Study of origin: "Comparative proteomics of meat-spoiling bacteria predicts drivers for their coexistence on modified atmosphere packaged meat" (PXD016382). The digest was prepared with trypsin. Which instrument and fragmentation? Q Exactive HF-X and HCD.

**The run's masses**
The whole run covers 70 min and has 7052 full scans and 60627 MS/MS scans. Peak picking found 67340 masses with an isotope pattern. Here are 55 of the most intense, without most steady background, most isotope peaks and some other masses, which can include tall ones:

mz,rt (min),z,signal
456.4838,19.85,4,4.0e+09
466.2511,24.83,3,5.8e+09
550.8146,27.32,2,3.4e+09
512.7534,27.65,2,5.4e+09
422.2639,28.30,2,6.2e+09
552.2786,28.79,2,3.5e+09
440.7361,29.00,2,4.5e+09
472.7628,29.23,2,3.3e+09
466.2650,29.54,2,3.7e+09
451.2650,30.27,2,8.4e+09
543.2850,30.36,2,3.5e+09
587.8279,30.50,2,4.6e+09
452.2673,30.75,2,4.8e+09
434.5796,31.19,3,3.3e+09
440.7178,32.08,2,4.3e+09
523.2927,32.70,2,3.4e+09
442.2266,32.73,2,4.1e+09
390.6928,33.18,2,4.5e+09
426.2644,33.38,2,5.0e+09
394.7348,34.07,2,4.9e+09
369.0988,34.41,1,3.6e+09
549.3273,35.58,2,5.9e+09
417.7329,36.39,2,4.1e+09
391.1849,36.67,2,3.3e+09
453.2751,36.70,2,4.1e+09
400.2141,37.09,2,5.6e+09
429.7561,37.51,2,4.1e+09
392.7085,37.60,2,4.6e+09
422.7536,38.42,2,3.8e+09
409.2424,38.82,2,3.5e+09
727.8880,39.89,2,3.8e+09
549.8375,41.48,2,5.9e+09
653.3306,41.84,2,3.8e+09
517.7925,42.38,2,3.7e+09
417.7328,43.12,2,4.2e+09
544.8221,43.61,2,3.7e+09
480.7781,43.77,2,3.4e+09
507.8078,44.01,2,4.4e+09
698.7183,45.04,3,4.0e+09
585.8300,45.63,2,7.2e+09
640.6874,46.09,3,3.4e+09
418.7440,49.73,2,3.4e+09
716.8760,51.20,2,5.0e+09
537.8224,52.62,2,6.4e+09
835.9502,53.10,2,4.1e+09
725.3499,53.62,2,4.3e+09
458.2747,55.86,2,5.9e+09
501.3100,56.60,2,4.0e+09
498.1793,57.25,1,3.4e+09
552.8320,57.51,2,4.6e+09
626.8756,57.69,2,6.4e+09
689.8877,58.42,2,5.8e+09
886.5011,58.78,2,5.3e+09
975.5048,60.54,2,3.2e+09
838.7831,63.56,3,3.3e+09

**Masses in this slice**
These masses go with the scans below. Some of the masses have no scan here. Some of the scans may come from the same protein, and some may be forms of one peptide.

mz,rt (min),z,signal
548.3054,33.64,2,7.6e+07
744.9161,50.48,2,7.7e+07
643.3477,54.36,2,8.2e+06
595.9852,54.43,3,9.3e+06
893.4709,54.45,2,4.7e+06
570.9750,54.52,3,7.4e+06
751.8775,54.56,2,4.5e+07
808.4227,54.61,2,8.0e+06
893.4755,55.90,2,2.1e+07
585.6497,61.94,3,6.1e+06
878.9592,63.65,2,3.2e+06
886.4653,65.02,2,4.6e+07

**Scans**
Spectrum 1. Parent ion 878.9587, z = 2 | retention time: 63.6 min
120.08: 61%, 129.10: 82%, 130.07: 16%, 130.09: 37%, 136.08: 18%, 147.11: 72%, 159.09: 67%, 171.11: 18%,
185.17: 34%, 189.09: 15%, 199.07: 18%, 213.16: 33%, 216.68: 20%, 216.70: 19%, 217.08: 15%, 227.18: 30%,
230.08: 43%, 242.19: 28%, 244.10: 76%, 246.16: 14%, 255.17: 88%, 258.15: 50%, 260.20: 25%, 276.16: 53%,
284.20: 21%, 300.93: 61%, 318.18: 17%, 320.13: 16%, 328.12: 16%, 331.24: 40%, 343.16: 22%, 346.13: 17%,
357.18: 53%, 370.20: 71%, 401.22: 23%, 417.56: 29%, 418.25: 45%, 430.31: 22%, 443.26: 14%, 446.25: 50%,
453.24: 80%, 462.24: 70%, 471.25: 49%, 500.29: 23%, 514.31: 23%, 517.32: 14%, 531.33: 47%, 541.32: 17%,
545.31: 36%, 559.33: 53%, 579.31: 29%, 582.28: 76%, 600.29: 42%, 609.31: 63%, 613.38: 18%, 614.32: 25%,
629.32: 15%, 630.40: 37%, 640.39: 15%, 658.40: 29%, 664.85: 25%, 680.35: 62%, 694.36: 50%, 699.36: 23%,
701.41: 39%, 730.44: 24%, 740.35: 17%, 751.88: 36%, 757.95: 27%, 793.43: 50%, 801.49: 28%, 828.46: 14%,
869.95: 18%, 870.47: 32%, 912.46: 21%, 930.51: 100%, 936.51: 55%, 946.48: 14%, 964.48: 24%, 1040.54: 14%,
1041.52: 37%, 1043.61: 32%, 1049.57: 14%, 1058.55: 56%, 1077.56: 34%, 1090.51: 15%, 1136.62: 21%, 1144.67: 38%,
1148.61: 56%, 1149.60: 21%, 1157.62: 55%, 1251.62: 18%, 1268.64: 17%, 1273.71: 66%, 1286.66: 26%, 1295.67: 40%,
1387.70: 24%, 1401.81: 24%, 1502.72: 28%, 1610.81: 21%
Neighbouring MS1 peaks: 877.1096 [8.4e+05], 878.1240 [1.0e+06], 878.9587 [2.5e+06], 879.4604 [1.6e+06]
Possible sequences: {"[Formyl]-LIDTEVQHLAFWEK": 0.90}
Identified fragments:
- Imm-F, 120.08
- y1-H2O, 129.10
- y1-NH3, 130.09
- y1, 147.11
- Imm-W, 159.09
- int(DT-CO), 189.09
- int(DT-H2O), 199.07
- int(DT), 217.08
- a2, 227.18
- b2, 255.17
- y2-H2O, 258.15
- y2, 276.16
- int(DTE-H2O), 328.12
- int(DTE), 346.13
- int(EVQ), 357.18
- b3, 370.20
- a4, 443.26
- b4-H2O, 453.24
- y3, 462.24
- b4, 471.25
- y9++, 579.31
- b5-H2O, 582.28
- b5, 600.29
- y4, 609.31
- y5, 680.35
- y11++, 694.36
- b6, 699.36
- y12++, 751.88
- y6, 793.43
- prec-H2O++, 869.95
- y7-H2O, 912.46
- y7, 930.51
- b8-H2O, 946.48
- b8, 964.48
- y8-H2O, 1040.54
- y8-NH3, 1041.52
- y8, 1058.55
- b9, 1077.56
- b10, 1148.61
- y9, 1157.62
- y10-H2O, 1268.64
- y10, 1286.66
- b11, 1295.67
- y11, 1387.70
- y12, 1502.72
- b13, 1610.81

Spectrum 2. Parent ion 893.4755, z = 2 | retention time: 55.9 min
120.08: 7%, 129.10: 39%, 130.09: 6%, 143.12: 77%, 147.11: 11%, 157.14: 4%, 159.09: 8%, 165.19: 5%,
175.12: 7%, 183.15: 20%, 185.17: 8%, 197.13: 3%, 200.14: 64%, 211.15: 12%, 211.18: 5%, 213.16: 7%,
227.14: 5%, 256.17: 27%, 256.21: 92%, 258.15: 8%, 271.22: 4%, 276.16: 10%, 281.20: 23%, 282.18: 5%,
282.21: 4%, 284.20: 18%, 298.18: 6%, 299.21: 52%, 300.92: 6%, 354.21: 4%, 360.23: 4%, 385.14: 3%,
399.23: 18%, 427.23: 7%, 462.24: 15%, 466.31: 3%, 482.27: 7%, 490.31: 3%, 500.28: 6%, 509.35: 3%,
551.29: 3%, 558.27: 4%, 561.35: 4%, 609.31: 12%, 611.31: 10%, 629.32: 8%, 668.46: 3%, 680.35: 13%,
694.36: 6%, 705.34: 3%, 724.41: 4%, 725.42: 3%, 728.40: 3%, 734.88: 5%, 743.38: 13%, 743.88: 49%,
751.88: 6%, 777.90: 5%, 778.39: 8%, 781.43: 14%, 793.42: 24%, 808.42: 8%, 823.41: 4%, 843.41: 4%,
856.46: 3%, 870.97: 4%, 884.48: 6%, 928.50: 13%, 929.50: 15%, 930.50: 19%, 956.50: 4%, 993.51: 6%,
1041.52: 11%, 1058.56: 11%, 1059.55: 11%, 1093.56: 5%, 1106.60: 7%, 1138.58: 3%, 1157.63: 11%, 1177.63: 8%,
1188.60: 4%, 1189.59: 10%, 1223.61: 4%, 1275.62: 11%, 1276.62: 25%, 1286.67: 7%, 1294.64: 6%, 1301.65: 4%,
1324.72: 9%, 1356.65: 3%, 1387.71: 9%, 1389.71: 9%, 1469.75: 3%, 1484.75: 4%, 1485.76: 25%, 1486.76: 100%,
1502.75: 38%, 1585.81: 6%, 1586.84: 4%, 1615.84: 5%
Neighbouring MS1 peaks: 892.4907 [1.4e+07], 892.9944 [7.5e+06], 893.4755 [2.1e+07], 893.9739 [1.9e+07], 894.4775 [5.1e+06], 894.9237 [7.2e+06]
Compared with scan 1, this peptide measures about 29.03 Da heavier. The peaks in common include scan 1's y7, y8, y9, y10, y11, y11++, y12 and y12++. Shifted by that mass: that scan's b2 to 284.20, b3 to 399.23, b4 to 500.28, b5 to 629.32, b6 to 728.40.
Possible sequences: {"[Carbamidomethyl]-LIDTEVQHLAFWEK": 0.70, "another sequence or form": 0.30}
Identified fragments:
- Imm-F, 120.08
- y1-H2O, 129.10
- y1-NH3, 130.09
- a1, 143.12
- y1, 147.11
- Imm-W, 159.09
- a2, 256.21
- y2-H2O, 258.15
- y2, 276.16
- b2, 284.20
- b3, 399.23
- y3, 462.24
- b4-H2O, 482.27
- b4, 500.28
- y4, 609.31
- b5-H2O, 611.31
- b5, 629.32
- y5, 680.35
- y11++, 694.36
- b6, 728.40
- y12++, 751.88
- y6, 793.42
- y13++, 808.42
- b7, 856.46
- prec-H2O++, 884.48
- y7, 930.50
- b8, 993.51
- y8-NH3, 1041.52
- y8, 1058.56
- y8 isotope, 1059.55
- b9, 1106.60
- y9, 1157.63
- b10, 1177.63
- y10, 1286.67
- b11, 1324.72
- y11, 1387.71
- y12-H2O, 1484.75
- y12, 1502.75
- y13, 1615.84

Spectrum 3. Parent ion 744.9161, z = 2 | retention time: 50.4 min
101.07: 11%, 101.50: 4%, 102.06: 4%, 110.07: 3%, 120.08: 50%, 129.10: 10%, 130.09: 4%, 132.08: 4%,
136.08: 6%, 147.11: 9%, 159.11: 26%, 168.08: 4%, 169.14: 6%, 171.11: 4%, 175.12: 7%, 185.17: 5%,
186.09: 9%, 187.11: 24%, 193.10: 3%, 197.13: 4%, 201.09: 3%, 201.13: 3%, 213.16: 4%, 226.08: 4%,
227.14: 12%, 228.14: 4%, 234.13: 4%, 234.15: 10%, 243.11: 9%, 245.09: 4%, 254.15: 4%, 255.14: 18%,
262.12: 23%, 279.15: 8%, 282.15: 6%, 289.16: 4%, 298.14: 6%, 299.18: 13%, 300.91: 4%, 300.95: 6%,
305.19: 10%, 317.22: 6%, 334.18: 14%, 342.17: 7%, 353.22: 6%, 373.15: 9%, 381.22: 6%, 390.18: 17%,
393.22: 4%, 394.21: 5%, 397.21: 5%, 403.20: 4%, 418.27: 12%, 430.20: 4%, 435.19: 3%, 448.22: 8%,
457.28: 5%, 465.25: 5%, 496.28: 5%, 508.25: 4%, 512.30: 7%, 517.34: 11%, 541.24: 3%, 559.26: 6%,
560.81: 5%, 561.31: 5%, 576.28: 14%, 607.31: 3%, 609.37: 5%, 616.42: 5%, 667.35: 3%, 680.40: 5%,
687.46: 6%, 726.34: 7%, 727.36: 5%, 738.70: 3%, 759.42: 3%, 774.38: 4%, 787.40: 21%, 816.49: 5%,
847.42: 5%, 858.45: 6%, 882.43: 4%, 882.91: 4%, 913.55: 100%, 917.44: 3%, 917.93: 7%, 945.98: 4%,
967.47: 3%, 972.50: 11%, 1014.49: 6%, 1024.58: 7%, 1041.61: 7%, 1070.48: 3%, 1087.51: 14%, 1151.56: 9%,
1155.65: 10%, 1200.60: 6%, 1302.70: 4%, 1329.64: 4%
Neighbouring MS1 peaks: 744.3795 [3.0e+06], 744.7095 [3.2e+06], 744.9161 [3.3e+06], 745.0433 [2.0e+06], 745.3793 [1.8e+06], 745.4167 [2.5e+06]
Possible sequences: {"SVFNQPEAVVLASK": 0.99}
Identified fragments:
- Imm-Q, 101.07
- Imm-E, 102.06
- Imm-F, 120.08
- y1-H2O, 129.10
- y1-NH3, 130.09
- y1, 147.11
- a2, 159.11
- int(AV), 171.11
- int(VL-CO), 185.17
- b2, 187.11
- int(EA), 201.09
- int(VL), 213.16
- int(FN-CO), 234.13
- y2, 234.15
- int(NQ), 243.11
- int(FN), 262.12
- int(PEA), 298.14
- y3, 305.19
- b3, 334.18
- int(FNQ), 390.18
- int(PEAV), 397.21
- y4, 418.27
- b4, 448.22
- y9++, 457.28
- int(PEAVV), 496.28
- y10-H2O++, 512.30
- y5, 517.34
- b5-NH3, 559.26
- b5, 576.28
- y6, 616.42
- y7, 687.46
- y8, 816.49
- y9, 913.55
- b9, 972.50
- y10-NH3, 1024.58
- y10, 1041.61
- y11, 1155.65

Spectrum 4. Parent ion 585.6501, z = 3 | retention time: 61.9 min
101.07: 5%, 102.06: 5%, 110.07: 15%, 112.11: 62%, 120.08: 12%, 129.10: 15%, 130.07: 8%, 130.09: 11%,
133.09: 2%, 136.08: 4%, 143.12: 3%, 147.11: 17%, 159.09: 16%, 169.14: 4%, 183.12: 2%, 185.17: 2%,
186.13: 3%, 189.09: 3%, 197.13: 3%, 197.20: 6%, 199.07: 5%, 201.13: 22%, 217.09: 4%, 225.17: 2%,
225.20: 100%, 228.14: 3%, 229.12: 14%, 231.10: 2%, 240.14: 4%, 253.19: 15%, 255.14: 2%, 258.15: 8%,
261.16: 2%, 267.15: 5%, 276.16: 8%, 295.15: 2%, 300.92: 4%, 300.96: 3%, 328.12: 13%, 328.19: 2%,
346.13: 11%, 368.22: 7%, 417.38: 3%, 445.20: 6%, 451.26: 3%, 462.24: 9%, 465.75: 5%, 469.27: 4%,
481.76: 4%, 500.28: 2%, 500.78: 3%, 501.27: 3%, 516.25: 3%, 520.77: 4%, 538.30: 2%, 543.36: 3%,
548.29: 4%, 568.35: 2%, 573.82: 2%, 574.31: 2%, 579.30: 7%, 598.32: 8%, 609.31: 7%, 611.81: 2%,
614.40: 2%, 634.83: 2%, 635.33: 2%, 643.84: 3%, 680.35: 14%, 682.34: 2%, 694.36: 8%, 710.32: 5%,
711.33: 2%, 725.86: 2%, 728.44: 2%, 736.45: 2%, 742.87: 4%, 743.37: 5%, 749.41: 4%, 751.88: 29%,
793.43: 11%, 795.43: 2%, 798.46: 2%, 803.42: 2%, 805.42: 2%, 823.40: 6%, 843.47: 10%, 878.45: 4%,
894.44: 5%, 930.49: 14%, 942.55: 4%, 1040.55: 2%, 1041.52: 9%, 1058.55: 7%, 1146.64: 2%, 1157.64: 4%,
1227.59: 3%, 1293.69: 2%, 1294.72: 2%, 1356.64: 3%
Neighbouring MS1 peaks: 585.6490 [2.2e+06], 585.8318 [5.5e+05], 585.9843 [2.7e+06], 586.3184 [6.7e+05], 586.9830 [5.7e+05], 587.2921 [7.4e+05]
Relative to scan 1, this peptide measures about 1.97 Da lighter. Shared peaks include scan 1's y4, y5, y6, y7, y8, y9, y11++ and y12++. Moved by the same mass: that scan's b2 to 253.19, b3 to 368.22, b4 to 469.27, b5 to 598.32, b10 to 1146.64.
Possible sequences: {"[Delta:H(2)C(2)]-LIDTEVQHLAFWEK": 0.75, "another sequence or form": 0.25}
Identified fragments:
- Imm-Q, 101.07
- Imm-E, 102.06
- Imm-H, 110.07
- a1, 112.11
- Imm-F, 120.08
- y1-H2O, 129.10
- y2-NH3++, 130.07
- y1-NH3, 130.09
- y1, 147.11
- Imm-W, 159.09
- int(DT-CO), 189.09
- int(DT-H2O), 199.07
- int(ID-CO), 201.13
- int(DT), 217.09
- a2, 225.20
- int(VQ), 228.14
- int(ID), 229.12
- int(TE), 231.10
- b2, 253.19
- y2-H2O, 258.15
- y2, 276.16
- int(DTE-H2O), 328.12
- int(DTE), 346.13
- b3, 368.22
- int(DTEV), 445.20
- b4-H2O, 451.26
- y3, 462.24
- y7++, 465.75
- b4, 469.27
- b8++, 481.76
- y8-H2O++, 520.77
- b9++, 538.30
- b10++, 573.82
- b5, 598.32
- y4, 609.31
- y10-H2O++, 634.83
- y10-NH3++, 635.33
- y10++, 643.84
- y5, 680.35
- y11++, 694.36
- y12-H2O++, 742.87
- y12-NH3++, 743.37
- y12++, 751.88
- y6, 793.43
- y7, 930.49
- y8-H2O, 1040.55
- y8-NH3, 1041.52
- y8, 1058.55
- b10, 1146.64
- y9, 1157.64
- b11, 1293.69

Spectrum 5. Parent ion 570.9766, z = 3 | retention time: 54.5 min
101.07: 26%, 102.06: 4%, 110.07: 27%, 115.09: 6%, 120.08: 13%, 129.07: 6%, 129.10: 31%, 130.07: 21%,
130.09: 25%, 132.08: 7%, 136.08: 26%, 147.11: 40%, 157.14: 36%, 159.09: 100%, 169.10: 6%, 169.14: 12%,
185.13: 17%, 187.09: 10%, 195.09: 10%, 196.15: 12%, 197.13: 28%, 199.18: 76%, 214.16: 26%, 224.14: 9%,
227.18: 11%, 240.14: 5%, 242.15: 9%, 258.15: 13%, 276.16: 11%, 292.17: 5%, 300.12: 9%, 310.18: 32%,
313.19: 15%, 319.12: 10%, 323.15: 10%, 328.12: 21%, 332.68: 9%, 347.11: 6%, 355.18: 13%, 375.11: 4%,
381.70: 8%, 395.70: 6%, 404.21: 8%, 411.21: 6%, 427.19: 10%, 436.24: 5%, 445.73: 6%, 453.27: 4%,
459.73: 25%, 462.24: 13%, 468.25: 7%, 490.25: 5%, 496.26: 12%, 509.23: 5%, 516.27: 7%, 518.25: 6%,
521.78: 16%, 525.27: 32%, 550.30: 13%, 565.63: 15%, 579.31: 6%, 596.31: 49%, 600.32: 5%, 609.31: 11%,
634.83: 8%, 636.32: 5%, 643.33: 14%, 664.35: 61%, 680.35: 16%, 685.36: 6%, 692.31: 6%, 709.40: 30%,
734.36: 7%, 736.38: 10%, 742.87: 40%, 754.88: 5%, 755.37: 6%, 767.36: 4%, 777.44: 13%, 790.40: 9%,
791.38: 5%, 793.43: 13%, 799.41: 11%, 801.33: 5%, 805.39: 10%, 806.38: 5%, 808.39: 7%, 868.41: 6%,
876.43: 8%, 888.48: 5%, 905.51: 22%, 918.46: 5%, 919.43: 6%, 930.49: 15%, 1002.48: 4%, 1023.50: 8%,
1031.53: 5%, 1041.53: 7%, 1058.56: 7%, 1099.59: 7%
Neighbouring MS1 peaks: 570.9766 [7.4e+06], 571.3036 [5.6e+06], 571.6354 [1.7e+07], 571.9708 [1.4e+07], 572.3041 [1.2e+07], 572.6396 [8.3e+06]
Relative to scan 1, this peptide measures about 45.99 Da lighter. Shared peaks include scan 1's y2, y3, y4, y5, y6, y7, y8 and y9++.
Possible sequences: {"LIDTE[Dehydrated]VQHLAFWEK": 0.55, "LIDT[Dehydrated]EVQHLAFWEK": 0.35, "another sequence or form": 0.10}
The doubt is over which residue is modified.
Identified fragments (best match):
- Imm-Q, 101.07
- Imm-E, 102.06
- Imm-H, 110.07
- Imm-F, 120.08
- y1-H2O, 129.10
- y2-NH3++, 130.07
- y1-NH3, 130.09
- y1, 147.11
- Imm-W, 159.09
- a2, 199.18
- b2, 227.18
- y2-H2O, 258.15
- y2, 276.16
- int(DTE[Dehydrated]), 328.12
- int(DTE[Dehydrated]V), 427.19
- y3, 462.24
- y9++, 579.31
- y4, 609.31
- y10++, 634.83
- y5, 680.35
- y11++, 685.36
- y12-NH3++, 734.36
- y12++, 742.87
- y13-H2O++, 790.40
- y6, 793.43
- y13++, 799.41
- y7, 930.49
- y8-NH3, 1041.53
- y8, 1058.56

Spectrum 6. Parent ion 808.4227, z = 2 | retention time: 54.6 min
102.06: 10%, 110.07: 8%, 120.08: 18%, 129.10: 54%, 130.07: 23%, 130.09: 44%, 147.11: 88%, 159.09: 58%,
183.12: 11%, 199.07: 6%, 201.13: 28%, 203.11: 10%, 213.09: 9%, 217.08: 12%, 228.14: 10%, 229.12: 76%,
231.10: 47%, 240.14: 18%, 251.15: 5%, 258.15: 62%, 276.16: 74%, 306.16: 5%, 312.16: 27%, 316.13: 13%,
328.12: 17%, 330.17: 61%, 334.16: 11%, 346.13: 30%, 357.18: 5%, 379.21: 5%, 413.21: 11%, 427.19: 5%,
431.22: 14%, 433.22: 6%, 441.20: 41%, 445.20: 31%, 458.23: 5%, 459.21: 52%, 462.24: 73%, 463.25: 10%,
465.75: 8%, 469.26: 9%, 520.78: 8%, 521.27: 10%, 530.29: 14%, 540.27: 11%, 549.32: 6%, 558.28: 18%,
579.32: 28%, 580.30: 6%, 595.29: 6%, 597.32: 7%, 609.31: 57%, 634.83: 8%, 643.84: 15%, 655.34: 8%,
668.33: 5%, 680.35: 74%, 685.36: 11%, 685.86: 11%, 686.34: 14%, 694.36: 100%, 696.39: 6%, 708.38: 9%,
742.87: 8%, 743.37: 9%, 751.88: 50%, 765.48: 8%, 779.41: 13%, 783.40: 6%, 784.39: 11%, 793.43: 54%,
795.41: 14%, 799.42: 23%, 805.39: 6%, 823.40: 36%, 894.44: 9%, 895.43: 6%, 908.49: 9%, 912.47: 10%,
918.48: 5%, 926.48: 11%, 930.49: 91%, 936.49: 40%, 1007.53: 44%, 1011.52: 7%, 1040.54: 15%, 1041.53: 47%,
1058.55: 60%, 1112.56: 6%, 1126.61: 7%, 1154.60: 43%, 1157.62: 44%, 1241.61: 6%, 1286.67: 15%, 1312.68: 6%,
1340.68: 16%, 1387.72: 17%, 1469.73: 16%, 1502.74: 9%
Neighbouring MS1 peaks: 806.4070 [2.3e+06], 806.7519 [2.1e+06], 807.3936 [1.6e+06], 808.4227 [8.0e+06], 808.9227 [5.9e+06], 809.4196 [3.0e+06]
Compared with scan 1, the neutral mass is about 141.07 Da lighter. The peaks in common include scan 1's y8, y9, y9++, y10, y11, y11++, y12 and y12++. Shifted by that mass: that scan's b5 to 459.21 (b4 here), b6 to 558.28 (b5 here), b8 to 823.40 (b7 here), b9 to 936.49 (b8 here), b10 to 1007.53 (b9 here).
Possible sequences: {"IDTEVQHLAFWEK": 0.99}
Identified fragments:
- Imm-E, 102.06
- Imm-H, 110.07
- Imm-F, 120.08
- y1-H2O, 129.10
- y1-NH3, 130.09
- y1, 147.11
- Imm-W, 159.09
- int(DT-H2O), 199.07
- a2, 201.13
- int(TE-CO), 203.11
- int(TE-H2O), 213.09
- int(DT), 217.08
- int(VQ), 228.14
- b2, 229.12
- int(TE), 231.10
- int(HL), 251.15
- y2-H2O, 258.15
- y2, 276.16
- int(FW-CO), 306.16
- b3-H2O, 312.16
- int(WE), 316.13
- int(DTE-H2O), 328.12
- b3, 330.17
- int(FW), 334.16
- int(DTE), 346.13
- int(EVQ), 357.18
- int(QHL), 379.21
- a4, 431.22
- b4-H2O, 441.20
- int(DTEV), 445.20
- int(TEVQ), 458.23
- b4, 459.21
- y3, 462.24
- y7++, 465.75
- int(HLAF), 469.26
- y8-H2O++, 520.78
- y8-NH3++, 521.27
- a5, 530.29
- b5-H2O, 540.27
- b5, 558.28
- y9++, 579.32
- y4, 609.31
- y10-H2O++, 634.83
- y10++, 643.84
- b6-H2O, 668.33
- y5, 680.35
- y11-H2O++, 685.36
- y11-NH3++, 685.86
- b6, 686.34
- y11++, 694.36
- y12-H2O++, 742.87
- y12-H2O++ isotope, 743.37
- y12++, 751.88
- y6, 793.43
- a7, 795.41
- prec-H2O++, 799.42
- b7-H2O, 805.39
- b7, 823.40
- a8, 908.49
- b8-H2O, 918.48
- y7, 930.49
- b8, 936.49
- b9, 1007.53
- y8-H2O, 1040.54
- y8-NH3, 1041.53
- y8, 1058.55
- a10, 1126.61
- b10, 1154.60
- y9, 1157.62
- y10, 1286.67
- a11, 1312.68
- b11, 1340.68
- y11, 1387.72
- b12, 1469.73
- y12, 1502.74

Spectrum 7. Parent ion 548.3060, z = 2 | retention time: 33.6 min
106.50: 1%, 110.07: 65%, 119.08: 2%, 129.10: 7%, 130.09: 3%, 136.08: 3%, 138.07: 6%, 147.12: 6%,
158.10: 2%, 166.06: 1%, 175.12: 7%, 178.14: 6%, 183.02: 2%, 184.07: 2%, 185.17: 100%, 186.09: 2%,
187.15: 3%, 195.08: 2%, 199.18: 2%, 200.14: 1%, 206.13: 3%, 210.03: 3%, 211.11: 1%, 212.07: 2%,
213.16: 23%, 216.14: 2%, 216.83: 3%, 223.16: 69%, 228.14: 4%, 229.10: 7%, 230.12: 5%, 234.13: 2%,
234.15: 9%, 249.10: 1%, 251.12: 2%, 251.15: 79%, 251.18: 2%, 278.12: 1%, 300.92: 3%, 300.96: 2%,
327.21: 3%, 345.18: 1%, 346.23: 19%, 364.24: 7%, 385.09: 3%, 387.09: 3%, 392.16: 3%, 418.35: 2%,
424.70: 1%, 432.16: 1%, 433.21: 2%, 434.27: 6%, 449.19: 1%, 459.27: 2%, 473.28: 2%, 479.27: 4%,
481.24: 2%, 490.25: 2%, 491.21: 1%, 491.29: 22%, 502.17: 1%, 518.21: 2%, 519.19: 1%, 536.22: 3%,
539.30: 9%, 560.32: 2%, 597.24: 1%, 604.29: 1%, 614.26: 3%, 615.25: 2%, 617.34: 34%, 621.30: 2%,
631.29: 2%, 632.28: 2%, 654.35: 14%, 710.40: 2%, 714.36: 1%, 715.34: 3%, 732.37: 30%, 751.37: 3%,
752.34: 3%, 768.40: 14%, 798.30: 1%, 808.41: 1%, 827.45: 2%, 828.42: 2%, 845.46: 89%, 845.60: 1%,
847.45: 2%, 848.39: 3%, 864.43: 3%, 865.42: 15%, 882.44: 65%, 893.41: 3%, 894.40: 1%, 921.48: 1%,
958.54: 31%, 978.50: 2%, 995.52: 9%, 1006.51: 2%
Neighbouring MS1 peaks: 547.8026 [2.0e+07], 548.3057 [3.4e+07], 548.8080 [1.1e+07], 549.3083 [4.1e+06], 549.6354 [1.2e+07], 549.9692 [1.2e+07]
Possible sequences: {"HLIDGTGNLR": 0.99}
Identified fragments:
- Imm-H, 110.07
- y1-NH3, 158.10
- y1, 175.12
- int(NL-CO), 200.14
- a2, 223.16
- int(NL), 228.14
- b2, 251.15
- b3-H2O, 346.23
- b3, 364.24
- y4, 459.27
- b4, 479.27
- prec-H2O++, 539.30
- y5, 560.32
- y6, 617.34
- y7-H2O, 714.36
- y7-NH3, 715.34
- y7, 732.37
- y8-H2O, 827.45
- y8-NH3, 828.42
- y8, 845.46
- y9, 958.54

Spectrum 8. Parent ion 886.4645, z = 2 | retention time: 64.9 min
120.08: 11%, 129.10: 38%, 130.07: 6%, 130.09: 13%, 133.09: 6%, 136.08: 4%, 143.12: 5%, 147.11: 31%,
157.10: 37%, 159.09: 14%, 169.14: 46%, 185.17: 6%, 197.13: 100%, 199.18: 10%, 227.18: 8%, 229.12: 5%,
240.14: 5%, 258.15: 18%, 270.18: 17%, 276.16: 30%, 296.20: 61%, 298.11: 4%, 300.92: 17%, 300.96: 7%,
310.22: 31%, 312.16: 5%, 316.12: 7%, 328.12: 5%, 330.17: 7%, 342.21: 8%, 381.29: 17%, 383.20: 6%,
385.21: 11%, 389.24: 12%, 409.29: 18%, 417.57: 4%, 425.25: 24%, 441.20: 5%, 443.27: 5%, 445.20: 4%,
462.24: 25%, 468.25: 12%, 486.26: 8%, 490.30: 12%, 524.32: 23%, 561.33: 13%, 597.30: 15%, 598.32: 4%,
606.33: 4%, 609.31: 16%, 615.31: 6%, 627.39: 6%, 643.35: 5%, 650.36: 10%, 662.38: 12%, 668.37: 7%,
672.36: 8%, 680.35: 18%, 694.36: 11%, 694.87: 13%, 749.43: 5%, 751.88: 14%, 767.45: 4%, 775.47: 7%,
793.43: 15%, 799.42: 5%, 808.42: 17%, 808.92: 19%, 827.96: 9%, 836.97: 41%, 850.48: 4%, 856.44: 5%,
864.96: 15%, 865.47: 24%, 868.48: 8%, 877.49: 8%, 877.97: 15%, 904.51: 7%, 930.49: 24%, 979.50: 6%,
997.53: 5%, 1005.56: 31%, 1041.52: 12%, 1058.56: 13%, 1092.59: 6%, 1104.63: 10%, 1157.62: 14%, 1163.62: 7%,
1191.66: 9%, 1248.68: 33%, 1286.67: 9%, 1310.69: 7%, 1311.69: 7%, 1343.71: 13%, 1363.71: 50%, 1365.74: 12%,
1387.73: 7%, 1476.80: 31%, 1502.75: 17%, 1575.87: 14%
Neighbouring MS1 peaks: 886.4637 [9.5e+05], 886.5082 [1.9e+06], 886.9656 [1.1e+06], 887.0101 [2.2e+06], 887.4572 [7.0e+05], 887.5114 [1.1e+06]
Compared with scan 1, the neutral mass is about 15.01 Da heavier. Shared peaks include that scan's y6, y7, y8, y9, y10, y11++, y12 and y12++. Shifted by that mass: that scan's b2 to 270.18, b3 to 385.21, b4 to 486.26, b5 to 615.31, b8 to 979.50.
Possible sequences: {"[Carbamyl]-LIDTEVQHLAFWEK": 0.85, "another sequence or form": 0.15}
Identified fragments:
- Imm-F, 120.08
- a1, 129.10
- y1-NH3, 130.09
- y1, 147.11
- b1, 157.10
- Imm-W, 159.09
- y2-H2O, 258.15
- b2, 270.18
- y2, 276.16
- int(IDT-H2O), 312.16
- int(IDT), 330.17
- b3, 385.21
- int(DTEV), 445.20
- y3, 462.24
- b4-H2O, 468.25
- b4, 486.26
- b5-H2O, 597.30
- y4, 609.31
- b5, 615.31
- y5, 680.35
- y11++, 694.36
- y11++ isotope, 694.87
- y12++, 751.88
- y6, 793.43
- y13-H2O++, 799.42
- y13++, 808.42
- y13++ isotope, 808.92
- y7, 930.49
- b8, 979.50
- y8-NH3, 1041.52
- y8, 1058.56
- b9, 1092.59
- y9, 1157.62
- b10, 1163.62
- y10, 1286.67
- b11, 1310.69
- b11 isotope, 1311.69
- y11, 1387.73
- y12, 1502.75

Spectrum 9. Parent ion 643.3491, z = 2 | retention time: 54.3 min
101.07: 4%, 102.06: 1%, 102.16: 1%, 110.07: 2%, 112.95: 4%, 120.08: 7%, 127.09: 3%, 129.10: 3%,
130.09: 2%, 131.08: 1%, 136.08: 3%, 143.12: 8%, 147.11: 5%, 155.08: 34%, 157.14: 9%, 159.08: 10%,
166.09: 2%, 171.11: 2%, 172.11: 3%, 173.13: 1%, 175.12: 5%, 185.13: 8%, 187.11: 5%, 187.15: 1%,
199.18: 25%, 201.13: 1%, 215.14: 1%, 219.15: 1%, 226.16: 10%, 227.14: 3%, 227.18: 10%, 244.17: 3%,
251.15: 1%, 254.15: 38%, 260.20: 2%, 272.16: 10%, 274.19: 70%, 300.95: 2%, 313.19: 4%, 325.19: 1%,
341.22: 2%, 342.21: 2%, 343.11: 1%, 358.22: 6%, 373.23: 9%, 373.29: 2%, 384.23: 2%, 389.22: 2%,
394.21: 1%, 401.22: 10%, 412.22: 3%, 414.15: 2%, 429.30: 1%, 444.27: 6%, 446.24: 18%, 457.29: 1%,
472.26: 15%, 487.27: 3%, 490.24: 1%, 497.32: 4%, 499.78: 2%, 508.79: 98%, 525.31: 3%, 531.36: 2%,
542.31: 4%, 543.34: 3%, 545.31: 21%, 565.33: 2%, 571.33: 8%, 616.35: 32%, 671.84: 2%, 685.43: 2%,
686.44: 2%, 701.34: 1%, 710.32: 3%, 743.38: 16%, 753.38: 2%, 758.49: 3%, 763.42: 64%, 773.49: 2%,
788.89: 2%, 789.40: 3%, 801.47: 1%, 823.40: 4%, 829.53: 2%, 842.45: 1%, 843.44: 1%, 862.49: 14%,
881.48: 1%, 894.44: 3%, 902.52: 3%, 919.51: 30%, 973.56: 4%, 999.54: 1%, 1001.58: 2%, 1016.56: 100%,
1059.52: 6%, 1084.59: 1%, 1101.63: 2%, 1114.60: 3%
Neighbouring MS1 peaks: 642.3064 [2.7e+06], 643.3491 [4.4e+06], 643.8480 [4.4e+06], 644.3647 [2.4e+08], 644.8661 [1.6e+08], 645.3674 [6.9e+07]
Possible sequences: unassigned

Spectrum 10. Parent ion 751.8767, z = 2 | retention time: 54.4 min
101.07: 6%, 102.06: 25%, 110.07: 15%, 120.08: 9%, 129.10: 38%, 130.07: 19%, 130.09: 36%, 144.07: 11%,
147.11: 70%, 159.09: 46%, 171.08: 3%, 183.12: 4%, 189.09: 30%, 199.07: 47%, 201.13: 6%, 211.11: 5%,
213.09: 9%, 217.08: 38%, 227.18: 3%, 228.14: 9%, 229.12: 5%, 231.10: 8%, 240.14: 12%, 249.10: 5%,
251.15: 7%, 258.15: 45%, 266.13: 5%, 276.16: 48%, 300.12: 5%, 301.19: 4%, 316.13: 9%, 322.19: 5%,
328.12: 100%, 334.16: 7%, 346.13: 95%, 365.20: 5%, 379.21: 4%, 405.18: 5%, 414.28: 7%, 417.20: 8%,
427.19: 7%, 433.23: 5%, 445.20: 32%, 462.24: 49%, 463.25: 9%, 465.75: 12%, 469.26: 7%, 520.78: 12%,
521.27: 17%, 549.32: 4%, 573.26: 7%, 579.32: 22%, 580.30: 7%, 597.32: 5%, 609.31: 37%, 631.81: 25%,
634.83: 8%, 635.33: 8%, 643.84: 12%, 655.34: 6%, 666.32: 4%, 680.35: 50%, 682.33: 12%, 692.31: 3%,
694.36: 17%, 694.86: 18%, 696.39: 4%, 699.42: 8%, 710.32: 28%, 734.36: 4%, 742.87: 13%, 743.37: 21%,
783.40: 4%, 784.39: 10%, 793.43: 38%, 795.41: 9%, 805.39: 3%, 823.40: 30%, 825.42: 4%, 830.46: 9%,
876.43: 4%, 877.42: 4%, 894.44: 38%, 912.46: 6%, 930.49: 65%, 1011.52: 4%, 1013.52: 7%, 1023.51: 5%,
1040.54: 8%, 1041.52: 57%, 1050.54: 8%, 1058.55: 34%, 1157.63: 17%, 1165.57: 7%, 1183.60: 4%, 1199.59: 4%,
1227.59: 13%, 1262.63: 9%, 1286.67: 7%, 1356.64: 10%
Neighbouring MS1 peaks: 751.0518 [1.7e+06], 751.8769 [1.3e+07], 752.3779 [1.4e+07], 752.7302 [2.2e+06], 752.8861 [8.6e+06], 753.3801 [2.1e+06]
Compared with scan 6, the neutral mass is about 113.09 Da lighter. Shared peaks include scan 6's y7, y7++, y8, y9, y9++, y10, y10++ and y11++. Moved by the same mass: that scan's b3 to 217.08 (b2 here), b4 to 346.13 (b3 here), b5 to 445.20 (b4 here), b6 to 573.26 (b5 here), b7 to 710.32 (b6 here).
Possible sequences: {"DTEVQHLAFWEK": 0.99}
Identified fragments:
- Imm-Q, 101.07
- Imm-E, 102.06
- Imm-H, 110.07
- Imm-F, 120.08
- y1-H2O, 129.10
- y1-NH3, 130.09
- y1, 147.11
- Imm-W, 159.09
- a2, 189.09
- b2-H2O, 199.07
- int(EV-CO), 201.13
- int(EV-H2O), 211.11
- int(TE-H2O), 213.09
- b2, 217.08
- int(VQ), 228.14
- int(EV), 229.12
- int(TE), 231.10
- int(HL), 251.15
- y2-H2O, 258.15
- int(QH), 266.13
- y2, 276.16
- int(WE), 316.13
- int(HLA), 322.19
- b3-H2O, 328.12
- int(FW), 334.16
- b3, 346.13
- int(VQH), 365.20
- int(QHL), 379.21
- a4, 417.20
- b4-H2O, 427.19
- b4, 445.20
- y3, 462.24
- y7++, 465.75
- int(HLAF), 469.26
- y8-H2O++, 520.78
- y8-NH3++, 521.27
- b5, 573.26
- y9++, 579.32
- y4, 609.31
- y10-H2O++, 634.83
- y10-H2O++ isotope, 635.33
- y10++, 643.84
- y5, 680.35
- a6, 682.33
- b6-H2O, 692.31
- y11++, 694.36
- y11++ isotope, 694.86
- b6, 710.32
- prec-H2O++, 742.87
- prec-NH3++, 743.37
- y6, 793.43
- b7-H2O, 805.39
- b7, 823.40
- b8-H2O, 876.43
- b8-NH3, 877.42
- b8, 894.44
- y7, 930.49
- a9, 1013.52
- b9-H2O, 1023.51
- y8-H2O, 1040.54
- b9, 1041.52
- y8, 1058.55
- y9, 1157.63
- a10, 1199.59
- b10, 1227.59
- y10, 1286.67
- b11, 1356.64

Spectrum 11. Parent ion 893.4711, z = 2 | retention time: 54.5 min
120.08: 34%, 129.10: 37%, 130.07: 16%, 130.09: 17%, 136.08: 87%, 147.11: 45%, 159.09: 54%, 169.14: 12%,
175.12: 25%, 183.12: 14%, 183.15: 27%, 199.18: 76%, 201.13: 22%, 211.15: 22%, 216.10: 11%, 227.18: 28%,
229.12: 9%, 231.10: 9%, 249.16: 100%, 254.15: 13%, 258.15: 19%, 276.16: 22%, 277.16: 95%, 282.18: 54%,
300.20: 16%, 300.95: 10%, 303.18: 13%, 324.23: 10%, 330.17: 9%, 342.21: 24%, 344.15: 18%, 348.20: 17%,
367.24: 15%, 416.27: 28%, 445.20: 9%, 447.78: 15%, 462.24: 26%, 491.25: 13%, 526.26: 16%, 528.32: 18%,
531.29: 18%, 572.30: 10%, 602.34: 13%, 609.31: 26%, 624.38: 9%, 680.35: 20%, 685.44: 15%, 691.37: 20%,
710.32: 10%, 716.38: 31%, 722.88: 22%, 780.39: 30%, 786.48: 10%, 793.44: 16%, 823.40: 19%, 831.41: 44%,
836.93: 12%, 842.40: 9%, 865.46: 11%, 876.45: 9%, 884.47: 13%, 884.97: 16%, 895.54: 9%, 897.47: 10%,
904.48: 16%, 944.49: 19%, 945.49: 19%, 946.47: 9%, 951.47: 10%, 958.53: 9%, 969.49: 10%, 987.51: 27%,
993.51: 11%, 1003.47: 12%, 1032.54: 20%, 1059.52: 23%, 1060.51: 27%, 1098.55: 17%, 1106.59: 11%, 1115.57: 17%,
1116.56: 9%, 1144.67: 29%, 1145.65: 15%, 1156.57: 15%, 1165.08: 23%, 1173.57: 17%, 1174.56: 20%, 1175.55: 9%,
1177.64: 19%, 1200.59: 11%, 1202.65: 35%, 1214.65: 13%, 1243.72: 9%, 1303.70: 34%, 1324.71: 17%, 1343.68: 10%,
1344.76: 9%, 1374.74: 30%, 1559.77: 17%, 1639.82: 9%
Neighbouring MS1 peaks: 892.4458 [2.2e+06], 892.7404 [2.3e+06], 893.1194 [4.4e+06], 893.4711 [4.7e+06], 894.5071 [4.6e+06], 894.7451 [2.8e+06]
Against scan 8, this peptide measures about 14.01 Da heavier. The peaks in common include scan 8's y1, y2, y3, y4, y5 and y6. Shifted by that mass: scan 8's b8 to 993.51, b9 to 1106.59, b10 to 1177.64, b11 to 1324.71.
Possible sequences: {"LIDTEVQH[Carbamidomethyl]LAFWEK": 0.90}
Identified fragments:
- Imm-F, 120.08
- y1-H2O, 129.10
- y1-NH3, 130.09
- y1, 147.11
- Imm-W, 159.09
- a2, 199.18
- b2, 227.18
- y2-H2O, 258.15
- y2, 276.16
- int(IDT), 330.17
- b3, 342.21
- int(DTEV), 445.20
- y3, 462.24
- b5, 572.30
- y4, 609.31
- y5, 680.35
- y11++, 722.88
- y12++, 780.39
- y6, 793.44
- y13++, 836.93
- prec-H2O++, 884.47
- prec-NH3++, 884.97
- y7-H2O, 969.49
- y7, 987.51
- b8, 993.51
- y8-NH3, 1098.55
- b9, 1106.59
- y8, 1115.57
- b10, 1177.64
- y9, 1214.65
- b11, 1324.71
- y10, 1343.68
- y12, 1559.77
- b13, 1639.82

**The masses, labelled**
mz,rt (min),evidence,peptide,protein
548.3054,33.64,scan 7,HLIDGTGNLR,DUF2185 domain-containing protein (A0AB35FXV1)
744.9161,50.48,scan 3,SVFNQPEAVVLASK,DUF2185 domain-containing protein (A0AB35FXV1)
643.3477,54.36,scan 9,not assigned,-
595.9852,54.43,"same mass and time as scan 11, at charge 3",LIDTEVQH[Carbamidomethyl]LAFWEK,VOC family protein (A0AB35FXA3)
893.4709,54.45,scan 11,LIDTEVQH[Carbamidomethyl]LAFWEK,VOC family protein (A0AB35FXA3)
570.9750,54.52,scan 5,LIDTE[Dehydrated]VQHLAFWEK (site uncertain),VOC family protein (A0AB35FXA3)
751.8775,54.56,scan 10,DTEVQHLAFWEK,VOC family protein (A0AB35FXA3)
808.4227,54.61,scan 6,IDTEVQHLAFWEK,VOC family protein (A0AB35FXA3)
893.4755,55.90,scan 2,[Carbamidomethyl]-LIDTEVQHLAFWEK (uncertain),"VOC family protein (A0AB35FXA3), if the peptide is right"
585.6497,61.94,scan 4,[Delta:H(2)C(2)]-LIDTEVQHLAFWEK (uncertain),"VOC family protein (A0AB35FXA3), if the peptide is right"
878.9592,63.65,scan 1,[Formyl]-LIDTEVQHLAFWEK,VOC family protein (A0AB35FXA3)
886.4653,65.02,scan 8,[Carbamyl]-LIDTEVQHLAFWEK,VOC family protein (A0AB35FXA3)

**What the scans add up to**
- Scans 1, 5, 6, 8, 10 and 11: 3 peptides of VOC family protein (KII88_01870, A0AB35FXA3). These scans cover residues 92-105 of its 127 residues. Scans 2 and 4 may belong here too.
- Scans 3 and 7: 2 peptides of DUF2185 domain-containing protein (KII88_01940, A0AB35FXV1). These scans cover residues 3-26 of its 131 residues.